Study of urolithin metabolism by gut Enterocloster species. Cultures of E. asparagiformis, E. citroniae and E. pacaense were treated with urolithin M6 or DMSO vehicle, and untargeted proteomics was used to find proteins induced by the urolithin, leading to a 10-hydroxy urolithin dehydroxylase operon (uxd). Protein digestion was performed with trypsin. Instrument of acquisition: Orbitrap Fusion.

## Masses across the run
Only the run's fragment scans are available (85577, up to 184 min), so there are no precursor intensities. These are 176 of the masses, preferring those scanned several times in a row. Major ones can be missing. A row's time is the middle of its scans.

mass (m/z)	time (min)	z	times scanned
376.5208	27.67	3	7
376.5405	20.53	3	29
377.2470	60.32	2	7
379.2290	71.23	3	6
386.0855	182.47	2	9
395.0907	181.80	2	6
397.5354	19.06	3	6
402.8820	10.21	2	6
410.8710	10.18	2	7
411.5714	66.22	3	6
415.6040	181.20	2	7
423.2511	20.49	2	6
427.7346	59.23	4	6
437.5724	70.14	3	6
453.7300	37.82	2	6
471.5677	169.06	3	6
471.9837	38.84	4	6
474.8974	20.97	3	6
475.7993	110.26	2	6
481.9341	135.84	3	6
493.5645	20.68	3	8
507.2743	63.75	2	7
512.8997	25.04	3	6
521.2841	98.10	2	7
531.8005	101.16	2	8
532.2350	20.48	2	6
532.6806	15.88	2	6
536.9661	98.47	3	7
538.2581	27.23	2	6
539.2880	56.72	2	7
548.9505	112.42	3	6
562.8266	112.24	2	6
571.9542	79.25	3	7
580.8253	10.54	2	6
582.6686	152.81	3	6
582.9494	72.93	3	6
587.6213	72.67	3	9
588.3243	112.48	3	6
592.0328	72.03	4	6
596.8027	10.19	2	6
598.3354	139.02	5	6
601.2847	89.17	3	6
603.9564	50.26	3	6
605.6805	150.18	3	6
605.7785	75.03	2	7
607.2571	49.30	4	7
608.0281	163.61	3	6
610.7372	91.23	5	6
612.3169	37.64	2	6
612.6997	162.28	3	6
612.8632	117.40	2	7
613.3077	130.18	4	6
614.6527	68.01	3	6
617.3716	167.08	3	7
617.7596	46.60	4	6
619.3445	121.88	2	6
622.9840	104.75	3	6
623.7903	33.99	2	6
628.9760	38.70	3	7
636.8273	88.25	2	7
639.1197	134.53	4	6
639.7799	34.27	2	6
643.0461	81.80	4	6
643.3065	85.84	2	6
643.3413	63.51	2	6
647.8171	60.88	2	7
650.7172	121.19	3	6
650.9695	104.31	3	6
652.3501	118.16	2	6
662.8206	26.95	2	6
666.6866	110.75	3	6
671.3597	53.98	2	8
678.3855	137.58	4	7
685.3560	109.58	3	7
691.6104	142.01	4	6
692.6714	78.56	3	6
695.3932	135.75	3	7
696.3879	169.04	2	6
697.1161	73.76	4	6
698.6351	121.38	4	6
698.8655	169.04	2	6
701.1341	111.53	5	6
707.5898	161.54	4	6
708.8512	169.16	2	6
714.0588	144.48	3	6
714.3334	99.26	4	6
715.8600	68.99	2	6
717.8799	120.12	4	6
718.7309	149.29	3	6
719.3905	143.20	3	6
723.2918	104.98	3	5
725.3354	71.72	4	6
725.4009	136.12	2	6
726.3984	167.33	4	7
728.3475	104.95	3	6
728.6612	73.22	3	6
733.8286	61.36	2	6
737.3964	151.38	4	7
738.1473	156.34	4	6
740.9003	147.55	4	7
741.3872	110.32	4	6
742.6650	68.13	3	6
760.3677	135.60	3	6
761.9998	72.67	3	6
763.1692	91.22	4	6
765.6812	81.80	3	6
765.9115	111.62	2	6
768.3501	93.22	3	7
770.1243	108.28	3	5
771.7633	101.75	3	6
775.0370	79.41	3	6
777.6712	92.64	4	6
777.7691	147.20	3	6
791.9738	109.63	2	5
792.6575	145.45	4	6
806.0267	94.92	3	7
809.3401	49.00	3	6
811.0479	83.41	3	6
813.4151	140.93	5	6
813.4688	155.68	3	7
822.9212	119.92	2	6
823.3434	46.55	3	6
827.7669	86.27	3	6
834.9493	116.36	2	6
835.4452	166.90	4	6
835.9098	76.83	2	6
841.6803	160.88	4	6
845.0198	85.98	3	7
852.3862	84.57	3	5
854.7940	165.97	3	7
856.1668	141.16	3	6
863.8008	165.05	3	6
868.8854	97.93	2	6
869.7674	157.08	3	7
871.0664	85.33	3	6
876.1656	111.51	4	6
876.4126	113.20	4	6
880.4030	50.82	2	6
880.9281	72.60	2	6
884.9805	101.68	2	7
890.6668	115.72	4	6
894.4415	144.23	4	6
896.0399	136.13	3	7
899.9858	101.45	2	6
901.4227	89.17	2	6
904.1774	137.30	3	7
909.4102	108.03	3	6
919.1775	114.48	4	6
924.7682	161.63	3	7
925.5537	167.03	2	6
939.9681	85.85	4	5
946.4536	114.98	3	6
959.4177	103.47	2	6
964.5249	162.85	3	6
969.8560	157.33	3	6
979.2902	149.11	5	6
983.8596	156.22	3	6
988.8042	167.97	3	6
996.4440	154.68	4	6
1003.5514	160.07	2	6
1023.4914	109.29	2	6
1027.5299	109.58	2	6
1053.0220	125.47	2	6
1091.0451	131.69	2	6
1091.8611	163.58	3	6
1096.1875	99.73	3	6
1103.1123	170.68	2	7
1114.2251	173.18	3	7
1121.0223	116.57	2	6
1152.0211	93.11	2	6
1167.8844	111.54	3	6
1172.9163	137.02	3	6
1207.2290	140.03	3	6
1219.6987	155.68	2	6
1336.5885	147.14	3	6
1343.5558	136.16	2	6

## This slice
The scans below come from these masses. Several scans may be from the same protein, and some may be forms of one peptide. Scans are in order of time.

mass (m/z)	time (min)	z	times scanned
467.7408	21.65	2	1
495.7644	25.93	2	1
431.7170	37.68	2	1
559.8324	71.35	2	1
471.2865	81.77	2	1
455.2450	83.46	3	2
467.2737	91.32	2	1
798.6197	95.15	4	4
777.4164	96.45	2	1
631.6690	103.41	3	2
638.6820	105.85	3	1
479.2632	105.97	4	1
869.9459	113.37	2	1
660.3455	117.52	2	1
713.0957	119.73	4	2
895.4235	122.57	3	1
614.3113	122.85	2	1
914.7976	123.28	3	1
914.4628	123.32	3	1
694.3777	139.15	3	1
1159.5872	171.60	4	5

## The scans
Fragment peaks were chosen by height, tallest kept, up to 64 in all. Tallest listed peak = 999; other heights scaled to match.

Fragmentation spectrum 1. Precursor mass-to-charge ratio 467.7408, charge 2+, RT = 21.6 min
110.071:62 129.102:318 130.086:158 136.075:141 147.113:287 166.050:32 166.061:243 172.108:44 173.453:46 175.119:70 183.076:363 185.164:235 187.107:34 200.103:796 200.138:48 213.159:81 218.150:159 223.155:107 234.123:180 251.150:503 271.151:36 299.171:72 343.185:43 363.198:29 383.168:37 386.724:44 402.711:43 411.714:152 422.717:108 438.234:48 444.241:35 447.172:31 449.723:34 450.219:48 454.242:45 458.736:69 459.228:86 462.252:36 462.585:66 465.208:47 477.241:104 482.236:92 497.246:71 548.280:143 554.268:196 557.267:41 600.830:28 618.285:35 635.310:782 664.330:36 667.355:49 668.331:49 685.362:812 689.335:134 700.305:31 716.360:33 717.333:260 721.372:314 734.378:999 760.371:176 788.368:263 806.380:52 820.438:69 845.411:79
Ions assigned:
* 129.102 = y(1)-H2O
* 130.086 = y(1)-NH3
* 136.075 = immonium Y
* 147.113 = y(1)
* 200.138 = y(2)-H2O
* 218.150 = y(2)
* 271.151 = b(2)
* 438.234 = y(4)
* 458.736 = precursor-H2O(2+)
* 459.228 = precursor-NH3(2+)
* 497.246 = b(4)
* 554.268 = b(5)
* 664.330 = y(6)
* 689.335 = a(6)
* 700.305 = b(6)-NH3
* 717.333 = b(6)
* 760.371 = a(7)
* 788.368 = b(7)
Interpretation: RNPEGYAK [very strong, 98%]
From: Phosphopentomutase (deoB, A0ABV1DDU2, Enterocloster hominis)
Likely also present: AQVSANSTR (2+), giving y(1) 175.119, b(2) 200.103, b(3) 299.171, y(3) 363.198, y(4) 477.241, y(5) 548.280, y(6) 635.310, y(7) 734.378

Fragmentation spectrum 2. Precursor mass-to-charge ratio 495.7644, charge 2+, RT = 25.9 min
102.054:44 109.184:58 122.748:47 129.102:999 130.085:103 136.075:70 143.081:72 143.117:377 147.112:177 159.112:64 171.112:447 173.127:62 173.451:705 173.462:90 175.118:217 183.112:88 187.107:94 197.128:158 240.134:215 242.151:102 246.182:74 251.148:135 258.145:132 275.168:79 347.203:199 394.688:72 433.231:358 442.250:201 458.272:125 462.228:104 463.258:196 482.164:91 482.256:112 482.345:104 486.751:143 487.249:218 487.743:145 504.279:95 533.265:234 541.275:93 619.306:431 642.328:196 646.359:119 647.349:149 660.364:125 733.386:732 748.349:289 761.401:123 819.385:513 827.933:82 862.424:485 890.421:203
Ions assigned:
* 102.054 = immonium E
* 175.118 = y(1)
* 240.134 = b(2)-H2O
* 258.145 = b(2)
* 347.203 = y(3)
* 462.228 = y(4)
* 486.751 = precursor-H2O(2+)
* 487.249 = precursor-NH3(2+)
* 533.265 = y(5)
* 646.359 = y(6)
* 733.386 = y(7)
* 862.424 = y(8)
Interpretation: KESIADTAR [very strong, 99%]
From: Ornithine carbamoyltransferase (argF, A0A3E2VDW3, Enterocloster citroniae)

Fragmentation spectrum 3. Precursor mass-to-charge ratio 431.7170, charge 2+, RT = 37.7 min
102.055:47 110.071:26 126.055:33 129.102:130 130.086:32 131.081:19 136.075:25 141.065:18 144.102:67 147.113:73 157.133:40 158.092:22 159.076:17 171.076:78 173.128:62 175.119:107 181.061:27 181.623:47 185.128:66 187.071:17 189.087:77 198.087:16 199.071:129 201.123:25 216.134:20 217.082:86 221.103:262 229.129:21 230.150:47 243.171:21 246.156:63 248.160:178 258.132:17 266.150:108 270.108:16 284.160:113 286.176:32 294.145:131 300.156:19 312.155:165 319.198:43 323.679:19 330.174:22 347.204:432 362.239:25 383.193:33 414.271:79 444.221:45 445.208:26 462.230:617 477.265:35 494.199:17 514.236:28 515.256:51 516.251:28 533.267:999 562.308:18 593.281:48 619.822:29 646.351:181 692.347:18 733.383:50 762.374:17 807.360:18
Compared with scan 2, the neutral mass is about 128.09 Da lighter. Shared peaks include scan 2's y(1), y(3), y(4), y(5), y(6) and y(7).
Ions assigned:
* 102.055 = a(1)
* 157.133 = internal-IA-CO
* 158.092 = y(1)-NH3
* 159.076 = internal-AD-CO
* 173.128 = internal-SI-CO
* 175.119 = y(1)
* 185.128 = internal-IA
* 187.071 = internal-AD
* 189.087 = a(2)
* 199.071 = b(2)-H2O
* 201.123 = internal-SI
* 217.082 = b(2)
* 229.129 = y(2)-NH3
* 246.156 = y(2)
* 258.132 = y(5)-H2O(2+)
* 300.156 = internal-IAD
* 312.155 = b(3)-H2O
* 323.679 = y(6)(2+)
* 330.174 = y(3)-NH3
* 347.204 = y(3)
* 383.193 = b(4)-H2O
* 444.221 = y(4)-H2O
* 445.208 = y(4)-NH3
* 462.230 = y(4)
* 515.256 = y(5)-H2O
* 533.267 = y(5)
* 646.351 = y(6)
* 733.383 = y(7)
Interpretation: ESIADTAR [very strong, 99%]
From: Ornithine carbamoyltransferase (argF, A0A3E2VDW3, Enterocloster citroniae)

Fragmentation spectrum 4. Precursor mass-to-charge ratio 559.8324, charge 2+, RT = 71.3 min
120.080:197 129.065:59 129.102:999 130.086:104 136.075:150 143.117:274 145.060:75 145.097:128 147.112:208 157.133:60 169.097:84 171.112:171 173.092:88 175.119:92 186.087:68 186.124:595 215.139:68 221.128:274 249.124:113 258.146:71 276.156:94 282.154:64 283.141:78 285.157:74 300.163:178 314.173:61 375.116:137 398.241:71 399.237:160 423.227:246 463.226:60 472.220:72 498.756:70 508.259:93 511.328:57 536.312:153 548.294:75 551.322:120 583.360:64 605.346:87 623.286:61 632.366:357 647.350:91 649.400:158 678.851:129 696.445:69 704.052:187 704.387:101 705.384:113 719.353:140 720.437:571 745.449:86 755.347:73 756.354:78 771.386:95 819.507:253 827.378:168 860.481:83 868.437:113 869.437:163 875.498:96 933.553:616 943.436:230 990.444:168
Ions assigned:
* 120.080 = immonium F
* 129.102 = y(1)-H2O
* 130.086 = y(1)-NH3
* 143.117 = internal-VA-CO
* 147.112 = y(1)
* 169.097 = b(2)-NH3
* 171.112 = internal-VA
* 186.124 = b(2)
* 258.146 = y(2)-H2O
* 276.156 = y(2)
* 282.154 = b(3)-H2O
* 283.141 = b(3)-NH3
* 285.157 = internal-NVA
* 300.163 = b(3)
* 398.241 = internal-NVAL
* 399.237 = b(4)
* 423.227 = y(3)
* 536.312 = y(4)
* 551.322 = precursor-NH3(2+)
* 583.360 = b(6)
* 632.366 = y(5)-NH3
* 649.400 = y(5)
* 696.445 = b(7)
* 720.437 = y(6)
* 819.507 = y(7)
* 933.553 = y(8)
Interpretation: GKNVALIFEK [very strong, 99%]
From: Ornithine carbamoyltransferase (argF, A0A3E2VDW3, Enterocloster citroniae)

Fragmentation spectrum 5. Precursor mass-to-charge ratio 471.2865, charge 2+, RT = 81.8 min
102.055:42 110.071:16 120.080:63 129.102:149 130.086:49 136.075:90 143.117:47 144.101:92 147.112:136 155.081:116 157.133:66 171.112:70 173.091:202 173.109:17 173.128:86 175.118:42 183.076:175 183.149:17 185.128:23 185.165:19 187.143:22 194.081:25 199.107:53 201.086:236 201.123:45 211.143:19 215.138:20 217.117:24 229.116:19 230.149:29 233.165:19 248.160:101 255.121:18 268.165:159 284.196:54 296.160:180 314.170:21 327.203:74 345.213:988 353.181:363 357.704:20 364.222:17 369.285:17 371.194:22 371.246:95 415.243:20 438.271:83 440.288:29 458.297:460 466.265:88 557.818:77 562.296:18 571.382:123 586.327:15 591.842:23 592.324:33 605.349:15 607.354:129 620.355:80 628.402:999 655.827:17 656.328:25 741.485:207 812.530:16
Ions assigned:
* 102.055 = a(1)
* 129.102 = y(1)-H2O
* 130.086 = y(1)-NH3
* 143.117 = internal-IG-CO
* 147.112 = y(1)
* 157.133 = internal-AI-CO
* 171.112 = internal-IG
* 173.091 = a(2)
* 183.076 = b(2)-H2O
* 183.149 = internal-LP-CO
* 185.128 = internal-AI
* 199.107 = internal-PT
* 201.086 = b(2)
* 211.143 = internal-LP
* 230.149 = y(2)-H2O
* 248.160 = y(2)
* 284.196 = internal-IGL
* 296.160 = b(3)-H2O
* 314.170 = b(3)
* 327.203 = y(3)-H2O
* 345.213 = y(3)
* 353.181 = b(4)-H2O
* 371.194 = b(4)
* 371.246 = y(7)(2+)
* 440.288 = y(4)-H2O
* 458.297 = y(4)
* 466.265 = b(5)-H2O
* 571.382 = y(5)
* 628.402 = y(6)
* 741.485 = y(7)
* 812.530 = y(8)
Interpretation: EAIGLLPTK [very strong, 99%]
From: Aspartate dehydrogenase domain-containing protein (CLOSTASPAR_06791, C0DBY4, [Clostridium] asparagiforme)

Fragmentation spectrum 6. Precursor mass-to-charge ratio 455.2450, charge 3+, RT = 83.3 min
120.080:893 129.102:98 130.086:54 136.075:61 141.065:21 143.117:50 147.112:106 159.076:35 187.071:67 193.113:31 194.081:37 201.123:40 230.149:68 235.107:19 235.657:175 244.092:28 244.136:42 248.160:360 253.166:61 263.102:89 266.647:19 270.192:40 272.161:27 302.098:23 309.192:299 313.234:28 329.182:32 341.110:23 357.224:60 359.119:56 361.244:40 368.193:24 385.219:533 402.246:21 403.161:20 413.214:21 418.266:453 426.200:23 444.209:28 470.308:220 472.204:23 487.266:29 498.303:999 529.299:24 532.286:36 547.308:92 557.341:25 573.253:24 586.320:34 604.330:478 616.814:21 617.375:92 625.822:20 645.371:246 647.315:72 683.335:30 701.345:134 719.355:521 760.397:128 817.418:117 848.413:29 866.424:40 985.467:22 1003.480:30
Ions assigned:
* 120.080 = immonium F
* 129.102 = y(1)-H2O
* 130.086 = y(1)-NH3
* 147.112 = y(1)
* 159.076 = internal-GE-CO
* 187.071 = internal-GE
* 193.113 = b(3)(2+)
* 201.123 = y(4)-NH3(2+)
* 230.149 = y(2)-H2O
* 235.107 = internal-FD-CO
* 244.092 = internal-GEG
* 248.160 = y(2)
* 253.166 = b(2)-NH3
* 263.102 = internal-FD
* 270.192 = b(2)
* 272.161 = internal-GIT
* 302.098 = internal-DGE
* 357.224 = a(3)
* 359.119 = internal-DGEG
* 361.244 = y(3)
* 368.193 = b(3)-NH3
* 385.219 = b(3)
* 418.266 = y(4)
* 470.308 = a(4)
* 498.303 = b(4)
* 529.299 = y(5)-H2O
* 532.286 = internal-RDIF
* 547.308 = y(5)
* 586.320 = y(6)-H2O
* 604.330 = y(6)
* 616.814 = y(11)-H2O(2+)
* 617.375 = a(5)
* 625.822 = y(11)(2+)
* 645.371 = b(5)
* 701.345 = y(7)-H2O
* 719.355 = y(7)
* 760.397 = b(6)
* 817.418 = b(7)
* 848.413 = y(8)-H2O
* 866.424 = y(8)
* 985.467 = b(9)-H2O
* 1003.480 = b(9)
Interpretation: IRDIFDGEGITK [very strong, 99%]
From: Phosphopentomutase (deoB, A0ABV1DDU2, Enterocloster hominis)

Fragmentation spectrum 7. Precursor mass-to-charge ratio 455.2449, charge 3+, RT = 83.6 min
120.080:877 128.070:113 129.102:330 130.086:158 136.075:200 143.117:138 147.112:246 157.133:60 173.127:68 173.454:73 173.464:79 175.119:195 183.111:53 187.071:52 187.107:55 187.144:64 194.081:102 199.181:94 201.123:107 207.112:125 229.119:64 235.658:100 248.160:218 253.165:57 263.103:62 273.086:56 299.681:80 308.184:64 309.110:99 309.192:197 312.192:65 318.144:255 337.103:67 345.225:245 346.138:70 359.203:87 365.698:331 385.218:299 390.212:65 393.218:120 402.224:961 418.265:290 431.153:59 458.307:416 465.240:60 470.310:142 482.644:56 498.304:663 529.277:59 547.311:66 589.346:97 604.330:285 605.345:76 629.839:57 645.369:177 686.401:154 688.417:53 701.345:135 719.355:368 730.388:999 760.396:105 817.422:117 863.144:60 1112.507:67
Same precursor as scan 6 and at about the same time. The peaks in common include that scan's b(6), b(7), y(1), y(2), y(4), y(5), y(6) and y(7).
Ions assigned:
* 120.080 = immonium F
* 129.102 = y(1)-H2O
* 130.086 = y(1)-NH3
* 147.112 = y(1)
* 201.123 = y(4)-NH3(2+)
* 248.160 = y(2)
* 253.165 = b(2)-NH3
* 385.218 = b(3)
* 418.265 = y(4)
* 470.310 = a(4)
* 498.304 = b(4)
* 547.311 = y(5)
* 604.330 = y(6)
* 645.369 = b(5)
* 701.345 = y(7)-H2O
* 719.355 = y(7)
* 760.396 = b(6)
* 817.422 = b(7)
Interpretation: IRDIFDGEGITK [very strong, 99%]
From: Phosphopentomutase (deoB, A0ABV1DDU2, Enterocloster hominis)

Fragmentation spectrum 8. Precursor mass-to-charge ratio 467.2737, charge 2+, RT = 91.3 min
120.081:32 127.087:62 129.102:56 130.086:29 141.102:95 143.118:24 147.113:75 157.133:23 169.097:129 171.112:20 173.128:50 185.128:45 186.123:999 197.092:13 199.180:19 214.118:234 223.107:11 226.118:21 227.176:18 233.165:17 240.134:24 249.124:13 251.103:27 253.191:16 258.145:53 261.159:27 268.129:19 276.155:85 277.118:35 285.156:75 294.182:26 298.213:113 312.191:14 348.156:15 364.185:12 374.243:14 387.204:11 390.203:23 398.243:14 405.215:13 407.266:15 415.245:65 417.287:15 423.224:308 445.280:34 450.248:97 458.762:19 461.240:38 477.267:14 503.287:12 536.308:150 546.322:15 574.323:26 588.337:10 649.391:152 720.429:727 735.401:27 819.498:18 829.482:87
Compared with scan 4, the neutral mass is about 185.12 Da lighter. Recurring here: that scan's y(1), y(2), y(3), y(4), y(5), y(6) and y(7). Shifted by that mass: that scan's b(4) to 214.118 (b(2) here), b(6) to 398.243 (b(4) here).
Ions assigned:
* 120.081 = immonium F
* 129.102 = y(1)-H2O
* 130.086 = y(1)-NH3
* 143.118 = internal-VA-CO
* 147.113 = y(1)
* 157.133 = internal-AL-CO
* 171.112 = internal-VA
* 185.128 = internal-AL
* 186.123 = a(2)
* 197.092 = b(2)-NH3
* 199.180 = internal-LI-CO
* 214.118 = b(2)
* 227.176 = internal-LI
* 233.165 = internal-IF-CO
* 249.124 = internal-FE-CO
* 258.145 = y(2)-H2O
* 261.159 = internal-IF
* 268.129 = b(3)-NH3
* 276.155 = y(2)
* 277.118 = internal-FE
* 285.156 = b(3)
* 298.213 = internal-ALI
* 374.243 = internal-LIF
* 390.203 = internal-IFE
* 398.243 = b(4)
* 405.215 = y(3)-H2O
* 423.224 = y(3)
* 445.280 = internal-ALIF
* 458.762 = precursor-NH3(2+)
* 503.287 = internal-LIFE
* 536.308 = y(4)
* 649.391 = y(5)
* 720.429 = y(6)
* 819.498 = y(7)
Interpretation: NVALIFEK [very strong, 99%]
From: Ornithine carbamoyltransferase (argF, A0A3E2VDW3, Enterocloster citroniae)

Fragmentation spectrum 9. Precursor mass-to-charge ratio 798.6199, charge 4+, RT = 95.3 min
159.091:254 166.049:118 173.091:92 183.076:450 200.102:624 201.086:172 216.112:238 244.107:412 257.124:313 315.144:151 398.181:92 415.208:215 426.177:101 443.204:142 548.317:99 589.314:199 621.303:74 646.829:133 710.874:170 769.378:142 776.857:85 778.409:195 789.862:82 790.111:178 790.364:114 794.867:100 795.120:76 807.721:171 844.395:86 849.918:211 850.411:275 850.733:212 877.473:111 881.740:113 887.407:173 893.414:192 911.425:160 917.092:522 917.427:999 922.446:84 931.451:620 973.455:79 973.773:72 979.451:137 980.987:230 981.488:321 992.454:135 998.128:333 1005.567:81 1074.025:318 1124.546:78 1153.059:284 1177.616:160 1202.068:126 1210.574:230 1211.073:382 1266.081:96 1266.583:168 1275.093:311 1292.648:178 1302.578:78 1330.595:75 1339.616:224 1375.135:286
Ions assigned: no assignments
Interpretation: unknown

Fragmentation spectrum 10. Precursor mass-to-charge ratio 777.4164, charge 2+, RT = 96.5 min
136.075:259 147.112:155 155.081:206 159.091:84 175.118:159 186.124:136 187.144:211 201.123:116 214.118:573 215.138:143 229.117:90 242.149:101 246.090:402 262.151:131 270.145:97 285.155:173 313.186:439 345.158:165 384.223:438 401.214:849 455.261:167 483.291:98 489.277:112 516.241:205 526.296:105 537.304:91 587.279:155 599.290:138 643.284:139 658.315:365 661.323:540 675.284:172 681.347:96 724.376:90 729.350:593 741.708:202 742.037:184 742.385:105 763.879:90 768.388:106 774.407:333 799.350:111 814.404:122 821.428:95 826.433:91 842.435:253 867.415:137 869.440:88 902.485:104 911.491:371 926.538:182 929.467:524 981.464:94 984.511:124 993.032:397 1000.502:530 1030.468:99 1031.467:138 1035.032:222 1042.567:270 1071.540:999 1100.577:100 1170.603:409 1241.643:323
Ions assigned:
* 175.118 = y(1)
* 186.124 = a(2)
* 201.123 = internal-SL
* 214.118 = b(2)
* 242.149 = internal-AVA
* 285.155 = internal-NVA
* 313.186 = b(3)
* 384.223 = b(4)
* 401.214 = y(3)
* 483.291 = b(5)
* 516.241 = y(4)
* 537.304 = b(6)-NH3
* 587.279 = y(5)
* 658.315 = y(6)
* 729.350 = y(7)
* 842.435 = y(8)
* 929.467 = y(9)
* 1000.502 = y(10)
* 1071.540 = y(11)
* 1170.603 = y(12)
* 1241.643 = y(13)
Interpretation: VNVAVAASLAAADPER [very strong, 99%]
From: Aspartate dehydrogenase domain-containing protein (CLOSTASPAR_06791, C0DBY4, [Clostridium] asparagiforme)

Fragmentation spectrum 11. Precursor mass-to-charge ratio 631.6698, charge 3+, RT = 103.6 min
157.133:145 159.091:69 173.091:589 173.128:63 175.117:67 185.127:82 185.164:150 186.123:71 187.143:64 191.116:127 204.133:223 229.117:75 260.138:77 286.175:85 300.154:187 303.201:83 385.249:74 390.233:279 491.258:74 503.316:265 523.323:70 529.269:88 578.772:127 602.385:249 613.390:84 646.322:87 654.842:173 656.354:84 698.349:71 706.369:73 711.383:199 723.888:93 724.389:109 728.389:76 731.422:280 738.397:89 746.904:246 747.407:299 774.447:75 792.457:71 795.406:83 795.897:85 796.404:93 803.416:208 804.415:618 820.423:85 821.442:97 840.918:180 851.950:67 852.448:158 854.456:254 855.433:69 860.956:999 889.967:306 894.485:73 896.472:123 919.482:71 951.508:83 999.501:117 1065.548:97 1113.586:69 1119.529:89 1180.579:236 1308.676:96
Ions assigned:
* 157.133 = internal-AL-CO
* 173.091 = b(2)
* 185.127 = internal-AL
* 186.123 = y(2)-H2O
* 204.133 = y(2)
* 229.117 = internal-LD
* 286.175 = b(3)
* 300.154 = internal-ALD
* 303.201 = y(3)
* 390.233 = y(4)
* 491.258 = b(10)-H2O(2+)
* 503.316 = y(5)
* 602.385 = y(6)
* 654.842 = y(12)(2+)
* 711.383 = y(13)(2+)
* 731.422 = y(7)
* 738.397 = y(14)-NH3(2+)
* 746.904 = y(14)(2+)
* 747.407 = y(14)(2+) 13C
* 795.406 = y(15)-H2O(2+)
* 795.897 = b(15)(2+)
* 796.404 = b(15)(2+) 13C
* 804.415 = y(15)(2+)
* 851.950 = y(16)-H2O(2+)
* 852.448 = y(16)-NH3(2+)
* 860.956 = y(16)(2+)
* 894.485 = y(8)
* 896.472 = y(17)(2+)
* 951.508 = y(9)
* 999.501 = b(10)
* 1065.548 = y(10)
* 1180.579 = y(11)
* 1308.676 = y(12)
Interpretation: TALDALKDNGYEVISVGK [very strong, 99%]
From: Phosphopentomutase (deoB, A0ABV1DDU2, Enterocloster hominis)

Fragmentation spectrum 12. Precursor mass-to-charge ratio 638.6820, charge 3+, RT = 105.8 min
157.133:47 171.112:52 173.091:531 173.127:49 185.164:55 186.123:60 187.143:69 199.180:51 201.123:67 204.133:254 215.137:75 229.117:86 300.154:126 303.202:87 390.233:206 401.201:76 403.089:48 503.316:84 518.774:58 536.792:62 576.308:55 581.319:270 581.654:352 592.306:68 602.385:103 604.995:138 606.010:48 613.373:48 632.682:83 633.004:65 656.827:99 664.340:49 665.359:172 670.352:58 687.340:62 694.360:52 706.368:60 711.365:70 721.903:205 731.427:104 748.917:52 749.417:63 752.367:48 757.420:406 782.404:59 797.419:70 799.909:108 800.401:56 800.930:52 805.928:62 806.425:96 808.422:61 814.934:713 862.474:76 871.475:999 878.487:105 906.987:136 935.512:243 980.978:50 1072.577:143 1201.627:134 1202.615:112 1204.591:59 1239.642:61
Ions assigned:
* 173.091 = b(2)
* 173.127 = internal-IS-CO
* 186.123 = y(2)-H2O
* 201.123 = internal-IS
* 204.133 = y(2)
* 229.117 = internal-LD
* 300.154 = internal-ALD
* 303.202 = y(3)
* 390.233 = y(4)
* 401.201 = b(4)
* 503.316 = y(5)
* 518.774 = b(10)(2+)
* 536.792 = y(10)(2+)
* 581.319 = y(16)(3+)
* 581.654 = y(16)(3+) 13C
* 592.306 = b(11)(2+)
* 602.385 = y(6)
* 604.995 = y(17)(3+)
* 632.682 = precursor-H2O(3+)
* 633.004 = precursor-NH3(3+)
* 656.827 = b(12)(2+)
* 665.359 = y(12)(2+)
* 706.368 = b(13)(2+)
* 721.903 = y(13)(2+)
* 731.427 = y(7)
* 757.420 = y(14)(2+)
* 797.419 = b(15)-H2O(2+)
* 805.928 = y(15)-H2O(2+)
* 806.425 = b(15)(2+)
* 814.934 = y(15)(2+)
* 862.474 = y(16)-H2O(2+)
* 871.475 = y(16)(2+)
* 878.487 = y(8)
* 906.987 = y(17)(2+)
* 935.512 = y(9)
* 1072.577 = y(10)
* 1201.627 = y(11)
Interpretation: TALDALKEHGFEVISVGK [very strong, 99%]
From: a variant or close relative of Phosphopentomutase (deoB, A0ABV1DDU2, Enterocloster hominis)

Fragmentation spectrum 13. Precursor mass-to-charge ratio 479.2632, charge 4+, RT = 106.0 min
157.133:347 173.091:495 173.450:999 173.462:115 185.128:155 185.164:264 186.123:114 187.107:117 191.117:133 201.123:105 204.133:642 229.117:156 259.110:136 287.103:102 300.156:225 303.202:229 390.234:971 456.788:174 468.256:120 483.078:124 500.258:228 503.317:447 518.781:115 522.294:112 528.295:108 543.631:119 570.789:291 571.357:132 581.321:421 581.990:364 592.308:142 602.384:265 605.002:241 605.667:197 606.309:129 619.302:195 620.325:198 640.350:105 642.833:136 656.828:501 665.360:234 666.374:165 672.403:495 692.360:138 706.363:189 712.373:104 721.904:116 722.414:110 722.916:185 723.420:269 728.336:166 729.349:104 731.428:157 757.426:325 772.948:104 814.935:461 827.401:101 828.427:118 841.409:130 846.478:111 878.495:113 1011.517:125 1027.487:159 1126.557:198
The same neutral mass as scan 12, in a different charge state and at about the same time. The peaks in common include that scan's y(7), y(8), y(12)(2+), y(13)(2+), y(14)(2+), y(15)(2+), y(16)(3+) and y(17)(3+).
Ions assigned:
* 157.133 = internal-AL-CO
* 173.091 = b(2)
* 185.128 = internal-AL
* 186.123 = y(2)-H2O
* 187.107 = y(2)-NH3
* 201.123 = internal-IS
* 204.133 = y(2)
* 229.117 = internal-LD
* 300.156 = internal-ALD
* 303.202 = y(3)
* 390.234 = y(4)
* 503.317 = y(5)
* 543.631 = y(15)(3+)
* 581.321 = y(16)(3+)
* 592.308 = b(11)(2+)
* 602.384 = y(6)
* 605.002 = y(17)(3+)
* 656.828 = b(12)(2+)
* 665.360 = y(12)(2+)
* 706.363 = b(13)(2+)
* 721.904 = y(13)(2+)
* 731.428 = y(7)
* 757.426 = y(14)(2+)
* 814.935 = y(15)(2+)
* 878.495 = y(8)
Interpretation: TALDALKEHGFEVISVGK [very strong, 99%]
From: a variant or close relative of Phosphopentomutase (deoB, A0ABV1DDU2, Enterocloster hominis)

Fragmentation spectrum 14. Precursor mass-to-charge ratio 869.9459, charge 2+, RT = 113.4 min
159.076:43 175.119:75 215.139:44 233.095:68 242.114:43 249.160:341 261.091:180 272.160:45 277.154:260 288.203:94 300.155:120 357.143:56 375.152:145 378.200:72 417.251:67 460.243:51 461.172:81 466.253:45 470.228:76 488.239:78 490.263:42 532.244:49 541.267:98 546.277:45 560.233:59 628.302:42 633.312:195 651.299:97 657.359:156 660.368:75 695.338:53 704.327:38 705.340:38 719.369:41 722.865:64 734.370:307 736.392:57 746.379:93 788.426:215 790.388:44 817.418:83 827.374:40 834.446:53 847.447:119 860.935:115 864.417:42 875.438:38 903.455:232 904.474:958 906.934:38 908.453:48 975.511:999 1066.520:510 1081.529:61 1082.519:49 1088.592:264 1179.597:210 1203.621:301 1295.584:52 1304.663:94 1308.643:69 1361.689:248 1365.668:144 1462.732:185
Ions assigned:
* 159.076 = internal-TG
* 175.119 = y(1)
* 215.139 = internal-LT
* 249.160 = a(2)
* 272.160 = internal-LTG
* 277.154 = b(2)
* 288.203 = y(2)
* 300.155 = internal-DIA
* 375.152 = internal-TGTD
* 378.200 = b(3)
* 417.251 = y(3)
* 633.312 = y(5)
* 651.299 = b(6)
* 722.865 = y(14)-H2O(2+)
* 734.370 = y(6)
* 746.379 = b(7)-H2O
* 788.426 = y(15)(2+)
* 817.418 = b(8)-H2O
* 847.447 = y(7)
* 860.935 = precursor-H2O(2+)
* 904.474 = y(8)
* 975.511 = y(9)
* 1088.592 = y(10)
* 1203.621 = y(11)
* 1304.663 = y(12)
* 1361.689 = y(13)
* 1462.732 = y(14)
Interpretation: YLTGTDIAGLTSEELR [very strong, 99%]
From: YARHG domain-containing protein (CLOSTASPAR_02759, C0D0H3, [Clostridium] asparagiforme)

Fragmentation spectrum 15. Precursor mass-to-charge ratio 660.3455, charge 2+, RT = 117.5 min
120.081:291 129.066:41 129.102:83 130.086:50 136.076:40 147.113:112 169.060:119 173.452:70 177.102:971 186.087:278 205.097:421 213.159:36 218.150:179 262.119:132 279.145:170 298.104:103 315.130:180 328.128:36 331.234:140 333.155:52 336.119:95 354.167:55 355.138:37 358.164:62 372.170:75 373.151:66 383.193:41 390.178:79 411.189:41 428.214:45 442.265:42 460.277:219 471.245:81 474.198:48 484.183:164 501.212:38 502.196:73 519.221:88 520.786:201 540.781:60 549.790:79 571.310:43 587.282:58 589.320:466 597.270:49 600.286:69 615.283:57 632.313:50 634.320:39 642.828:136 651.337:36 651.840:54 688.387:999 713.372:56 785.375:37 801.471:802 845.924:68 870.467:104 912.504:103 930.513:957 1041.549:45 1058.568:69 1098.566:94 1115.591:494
Ions assigned:
* 120.081 = immonium F
* 129.102 = y(1)-H2O
* 130.086 = y(1)-NH3
* 147.113 = y(1)
* 177.102 = a(2)
* 186.087 = internal-GQ
* 205.097 = b(2)
* 213.159 = internal-IV
* 218.150 = y(2)
* 262.119 = b(3)
* 315.130 = internal-GQE
* 331.234 = y(3)
* 333.155 = internal-FGQ
* 372.170 = b(4)-H2O
* 373.151 = b(4)-NH3
* 390.178 = b(4)
* 428.214 = internal-GQEI
* 442.265 = y(4)-H2O
* 460.277 = y(4)
* 471.245 = internal-EIVE
* 501.212 = b(5)-H2O
* 502.196 = b(5)-NH3
* 519.221 = b(5)
* 520.786 = y(9)-H2O(2+)
* 549.790 = y(10)-NH3(2+)
* 571.310 = y(5)-H2O
* 589.320 = y(5)
* 615.283 = b(6)-NH3
* 651.337 = precursor-H2O(2+)
* 651.840 = precursor-H2O(2+) 13C
* 688.387 = y(6)
* 801.471 = y(7)
* 912.504 = y(8)-H2O
* 930.513 = y(8)
* 1041.549 = y(9)-NH3
* 1058.568 = y(9)
* 1098.566 = y(10)-NH3
* 1115.591 = y(10)
Interpretation: GFGQEIVEELAK [very strong, 99%]
From: Ornithine carbamoyltransferase (argF, A0A3E2VDW3, Enterocloster citroniae)

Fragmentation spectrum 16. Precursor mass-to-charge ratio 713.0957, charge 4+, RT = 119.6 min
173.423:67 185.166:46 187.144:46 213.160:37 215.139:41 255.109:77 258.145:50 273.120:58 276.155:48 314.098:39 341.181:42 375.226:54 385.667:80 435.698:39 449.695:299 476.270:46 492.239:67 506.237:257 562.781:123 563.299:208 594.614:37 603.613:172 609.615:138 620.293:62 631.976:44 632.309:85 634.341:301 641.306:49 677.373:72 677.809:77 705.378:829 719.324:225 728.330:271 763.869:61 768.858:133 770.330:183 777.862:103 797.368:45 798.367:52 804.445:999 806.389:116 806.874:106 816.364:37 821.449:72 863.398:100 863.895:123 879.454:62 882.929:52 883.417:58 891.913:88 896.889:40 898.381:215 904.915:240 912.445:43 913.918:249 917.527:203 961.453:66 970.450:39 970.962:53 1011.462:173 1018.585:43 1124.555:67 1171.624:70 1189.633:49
Ions assigned: no assignments
Interpretation: not identified

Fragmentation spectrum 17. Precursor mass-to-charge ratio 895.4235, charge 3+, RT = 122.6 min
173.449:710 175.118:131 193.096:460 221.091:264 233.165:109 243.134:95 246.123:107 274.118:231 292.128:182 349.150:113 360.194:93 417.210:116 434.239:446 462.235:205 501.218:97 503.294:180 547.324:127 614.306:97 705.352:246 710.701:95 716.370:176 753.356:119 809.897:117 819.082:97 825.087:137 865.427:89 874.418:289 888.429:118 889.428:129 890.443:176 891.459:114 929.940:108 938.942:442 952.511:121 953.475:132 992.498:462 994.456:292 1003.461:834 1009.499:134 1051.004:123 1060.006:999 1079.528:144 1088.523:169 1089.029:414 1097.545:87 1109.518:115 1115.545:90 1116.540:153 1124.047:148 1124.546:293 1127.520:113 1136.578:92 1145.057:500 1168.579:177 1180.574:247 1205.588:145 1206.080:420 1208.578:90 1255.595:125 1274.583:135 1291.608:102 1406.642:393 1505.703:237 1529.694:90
Ions assigned:
* 175.118 = y(1)
* 246.123 = a(2)
* 274.118 = b(2)
* 888.429 = y(15)(2+)
* 889.428 = precursor-NH3(3+)
* 1009.499 = y(17)(2+)
* 1051.004 = y(18)-H2O(2+)
* 1060.006 = y(18)(2+)
* 1079.528 = y(19)-H2O(2+)
* 1088.523 = y(19)(2+)
* 1089.029 = y(19)(2+) 13C
* 1115.545 = y(20)-NH3(2+)
* 1124.047 = y(20)(2+)
* 1124.546 = y(20)(2+) 13C
* 1205.588 = y(21)(2+)
* 1206.080 = y(21)(2+) 13C
Interpretation: SWYAGTIEPERFSDDALLNDVER at M+1 [moderate, 80%]
From: YARHG domain-containing protein (CLOSTASPAR_02759, C0D0H3, [Clostridium] asparagiforme), if the peptide is right

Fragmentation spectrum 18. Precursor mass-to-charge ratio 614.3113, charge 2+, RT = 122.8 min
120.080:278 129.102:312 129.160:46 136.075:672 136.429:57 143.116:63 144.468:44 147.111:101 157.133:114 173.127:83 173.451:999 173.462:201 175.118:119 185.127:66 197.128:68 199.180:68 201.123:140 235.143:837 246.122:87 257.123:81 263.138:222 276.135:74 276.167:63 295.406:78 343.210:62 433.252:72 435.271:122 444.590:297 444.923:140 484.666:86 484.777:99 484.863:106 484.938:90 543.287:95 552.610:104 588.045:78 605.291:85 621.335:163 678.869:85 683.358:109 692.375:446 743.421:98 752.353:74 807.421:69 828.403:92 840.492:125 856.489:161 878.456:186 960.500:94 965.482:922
Ions assigned:
* 120.080 = immonium F
* 136.075 = immonium Y
* 175.118 = y(1)
* 235.143 = a(2)
* 263.138 = b(2)
* 435.271 = y(3)
* 621.335 = y(5)
* 692.375 = y(6)
* 878.456 = y(7)
* 965.482 = y(8)
Interpretation: YVSWAADFLR [very strong, 99%]
From: ABC transporter permease (WMQ36_12645, A0ABV1D5Z6, Enterocloster hominis)

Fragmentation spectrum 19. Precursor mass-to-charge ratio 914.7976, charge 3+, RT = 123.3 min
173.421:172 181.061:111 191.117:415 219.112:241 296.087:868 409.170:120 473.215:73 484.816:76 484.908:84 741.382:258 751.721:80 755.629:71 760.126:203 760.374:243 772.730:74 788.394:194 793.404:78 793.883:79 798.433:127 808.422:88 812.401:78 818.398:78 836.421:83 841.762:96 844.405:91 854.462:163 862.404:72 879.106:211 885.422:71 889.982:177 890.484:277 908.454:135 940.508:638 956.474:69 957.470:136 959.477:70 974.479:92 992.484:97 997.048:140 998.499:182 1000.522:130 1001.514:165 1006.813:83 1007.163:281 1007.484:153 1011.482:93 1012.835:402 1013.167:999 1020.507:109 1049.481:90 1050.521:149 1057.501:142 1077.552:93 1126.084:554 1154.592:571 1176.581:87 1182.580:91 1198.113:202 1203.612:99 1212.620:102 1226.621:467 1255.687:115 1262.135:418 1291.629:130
Ions assigned:
* 191.117 = a(2)
* 219.112 = b(2)
* 473.215 = b(6)-H2O
* 741.382 = y(14)(2+)
* 841.762 = y(25)(3+)
* 854.462 = y(16)(2+)
* 889.982 = y(17)(2+)
* 890.484 = y(17)(2+) 13C
* 908.454 = precursor-H2O(3+)
* 940.508 = y(18)(2+)
* 997.048 = y(19)(2+)
* 1077.552 = y(20)(2+)
* 1126.084 = y(21)(2+)
* 1154.592 = y(22)(2+)
* 1198.113 = y(23)(2+)
* 1226.621 = y(24)(2+)
* 1262.135 = y(25)(2+)
Interpretation: AFAGSGPC[+58.0055]LTALLNGQGQEAANALRPR at M+1 [strong, 90%]
From: DegV family protein (WMQ36_24325, A0ABV1DCK0, Enterocloster hominis)

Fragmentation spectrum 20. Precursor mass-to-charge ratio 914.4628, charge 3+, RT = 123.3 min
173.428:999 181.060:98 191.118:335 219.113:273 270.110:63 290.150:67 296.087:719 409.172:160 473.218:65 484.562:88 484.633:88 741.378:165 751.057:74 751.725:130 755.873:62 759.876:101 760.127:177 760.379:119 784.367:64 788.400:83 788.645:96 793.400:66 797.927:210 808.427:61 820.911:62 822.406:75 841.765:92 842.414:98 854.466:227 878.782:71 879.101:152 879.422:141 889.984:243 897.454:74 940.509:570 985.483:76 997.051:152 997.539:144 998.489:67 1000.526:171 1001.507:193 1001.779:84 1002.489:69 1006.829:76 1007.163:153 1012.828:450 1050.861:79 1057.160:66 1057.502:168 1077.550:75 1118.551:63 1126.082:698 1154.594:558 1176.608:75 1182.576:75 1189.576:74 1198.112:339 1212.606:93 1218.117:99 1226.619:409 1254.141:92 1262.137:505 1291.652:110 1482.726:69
Ions assigned:
* 191.118 = a(2)
* 219.113 = b(2)
* 290.150 = b(3)
* 473.218 = b(6)-H2O
* 741.378 = y(14)(2+)
* 797.927 = y(15)(2+)
* 841.765 = y(25)(3+)
* 854.466 = y(16)(2+)
* 889.984 = y(17)(2+)
* 940.509 = y(18)(2+)
* 997.051 = y(19)(2+)
* 1077.550 = y(20)(2+)
* 1126.082 = y(21)(2+)
* 1154.594 = y(22)(2+)
* 1198.112 = y(23)(2+)
* 1218.117 = y(24)-NH3(2+)
* 1226.619 = y(24)(2+)
* 1262.137 = y(25)(2+)
Interpretation: AFAGSGPC[+58.0055]LTALLNGQGQEAANALRPR [strong, 90%]
From: DegV family protein (WMQ36_24325, A0ABV1DCK0, Enterocloster hominis)

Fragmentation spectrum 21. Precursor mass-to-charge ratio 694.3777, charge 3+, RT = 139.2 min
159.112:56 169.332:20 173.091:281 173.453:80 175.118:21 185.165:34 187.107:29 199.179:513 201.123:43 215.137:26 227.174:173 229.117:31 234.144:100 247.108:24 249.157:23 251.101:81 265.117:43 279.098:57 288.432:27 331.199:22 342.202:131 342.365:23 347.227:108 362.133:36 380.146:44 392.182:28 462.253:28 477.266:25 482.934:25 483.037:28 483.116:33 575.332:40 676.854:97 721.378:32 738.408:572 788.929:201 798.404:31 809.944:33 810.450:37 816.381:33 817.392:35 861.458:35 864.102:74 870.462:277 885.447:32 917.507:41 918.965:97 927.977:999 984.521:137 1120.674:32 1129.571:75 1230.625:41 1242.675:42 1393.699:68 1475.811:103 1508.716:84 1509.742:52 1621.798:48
Ions assigned:
* 199.179 = a(2)
* 201.123 = internal-LS
* 227.174 = b(2)
* 229.117 = internal-LD
* 234.144 = y(2)
* 247.108 = internal-YT-H2O
* 251.101 = internal-DY-CO
* 265.117 = internal-YT
* 279.098 = internal-DY
* 342.202 = b(3)
* 347.227 = y(3)
* 362.133 = internal-DYT-H2O
* 380.146 = internal-DYT
* 392.182 = internal-LDY
* 462.253 = y(4)
* 575.332 = y(5)
* 738.408 = y(12)(2+)
* 788.929 = y(13)(2+)
* 861.458 = y(14)-H2O(2+)
* 870.462 = y(14)(2+)
* 918.965 = y(15)-H2O(2+)
* 927.977 = y(15)(2+)
* 984.521 = y(16)(2+)
* 1120.674 = y(9)
* 1230.625 = b(10)
* 1393.699 = b(11)
* 1475.811 = y(12)
Interpretation: LLDYTPEEIRYLLDLSK [very strong, 99%]
From: a variant or close relative of Ornithine carbamoyltransferase (argF, A0A3E2VDW3, Enterocloster citroniae)

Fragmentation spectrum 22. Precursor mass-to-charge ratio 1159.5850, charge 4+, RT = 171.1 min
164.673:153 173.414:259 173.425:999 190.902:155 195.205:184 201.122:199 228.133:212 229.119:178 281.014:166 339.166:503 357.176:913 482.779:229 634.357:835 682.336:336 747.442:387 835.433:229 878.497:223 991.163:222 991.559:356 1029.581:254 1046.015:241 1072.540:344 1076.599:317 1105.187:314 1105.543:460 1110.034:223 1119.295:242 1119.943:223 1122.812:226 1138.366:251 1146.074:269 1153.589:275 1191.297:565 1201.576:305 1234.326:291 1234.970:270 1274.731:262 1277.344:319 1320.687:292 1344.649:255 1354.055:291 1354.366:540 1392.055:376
Ions assigned: no assignments
Interpretation: none found

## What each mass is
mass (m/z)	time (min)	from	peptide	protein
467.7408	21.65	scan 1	RNPEGYAK	deoB
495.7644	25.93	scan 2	KESIADTAR	argF
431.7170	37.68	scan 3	ESIADTAR	argF
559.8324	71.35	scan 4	GKNVALIFEK	argF
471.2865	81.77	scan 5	EAIGLLPTK	Aspartate dehydrogenase domain-containing protein (C0DBY4)
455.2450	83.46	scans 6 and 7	IRDIFDGEGITK	deoB
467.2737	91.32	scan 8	NVALIFEK	argF
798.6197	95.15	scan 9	unknown	-
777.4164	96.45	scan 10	VNVAVAASLAAADPER	Aspartate dehydrogenase domain-containing protein (C0DBY4)
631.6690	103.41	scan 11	TALDALKDNGYEVISVGK	deoB
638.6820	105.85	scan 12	TALDALKEHGFEVISVGK	a variant or close relative of deoB
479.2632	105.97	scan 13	TALDALKEHGFEVISVGK	a variant or close relative of deoB
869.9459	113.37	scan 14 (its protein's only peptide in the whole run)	YLTGTDIAGLTSEELR	YARHG domain-containing protein (C0D0H3) (rests on one peptide)
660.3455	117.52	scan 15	GFGQEIVEELAK	argF
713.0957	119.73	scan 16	unknown	-
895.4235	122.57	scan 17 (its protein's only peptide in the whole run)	SWYAGTIEPERFSDDALLNDVER at M+1 (uncertain)	YARHG domain-containing protein (C0D0H3), if the peptide is right (rests on one peptide)
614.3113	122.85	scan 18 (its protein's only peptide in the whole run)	YVSWAADFLR	ABC transporter permease (A0ABV1D5Z6) (rests on one peptide)
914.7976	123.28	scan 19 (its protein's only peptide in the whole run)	AFAGSGPC[+58.0055]LTALLNGQGQEAANALRPR at M+1	DegV family protein (A0ABV1DCK0) (rests on one peptide)
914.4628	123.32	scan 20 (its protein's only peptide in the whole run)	AFAGSGPC[+58.0055]LTALLNGQGQEAANALRPR	DegV family protein (A0ABV1DCK0) (rests on one peptide)
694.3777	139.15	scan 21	LLDYTPEEIRYLLDLSK	a variant or close relative of argF
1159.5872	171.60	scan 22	unknown	-

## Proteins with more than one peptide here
- Scans 1, 6, 7, 11, 12 and 13: 4 peptides of Phosphopentomutase (deoB, A0ABV1DDU2, Enterocloster hominis) or of its close relatives.
- Scans 2, 3, 4, 8, 15 and 21: 6 peptides of Ornithine carbamoyltransferase (argF, A0A3E2VDW3, Enterocloster citroniae) or of its close relatives.
- Scans 5 and 10: 2 peptides of Aspartate dehydrogenase domain-containing protein (CLOSTASPAR_06791, C0DBY4, [Clostridium] asparagiforme). These scans cover residues 37-61 of its 117 residues.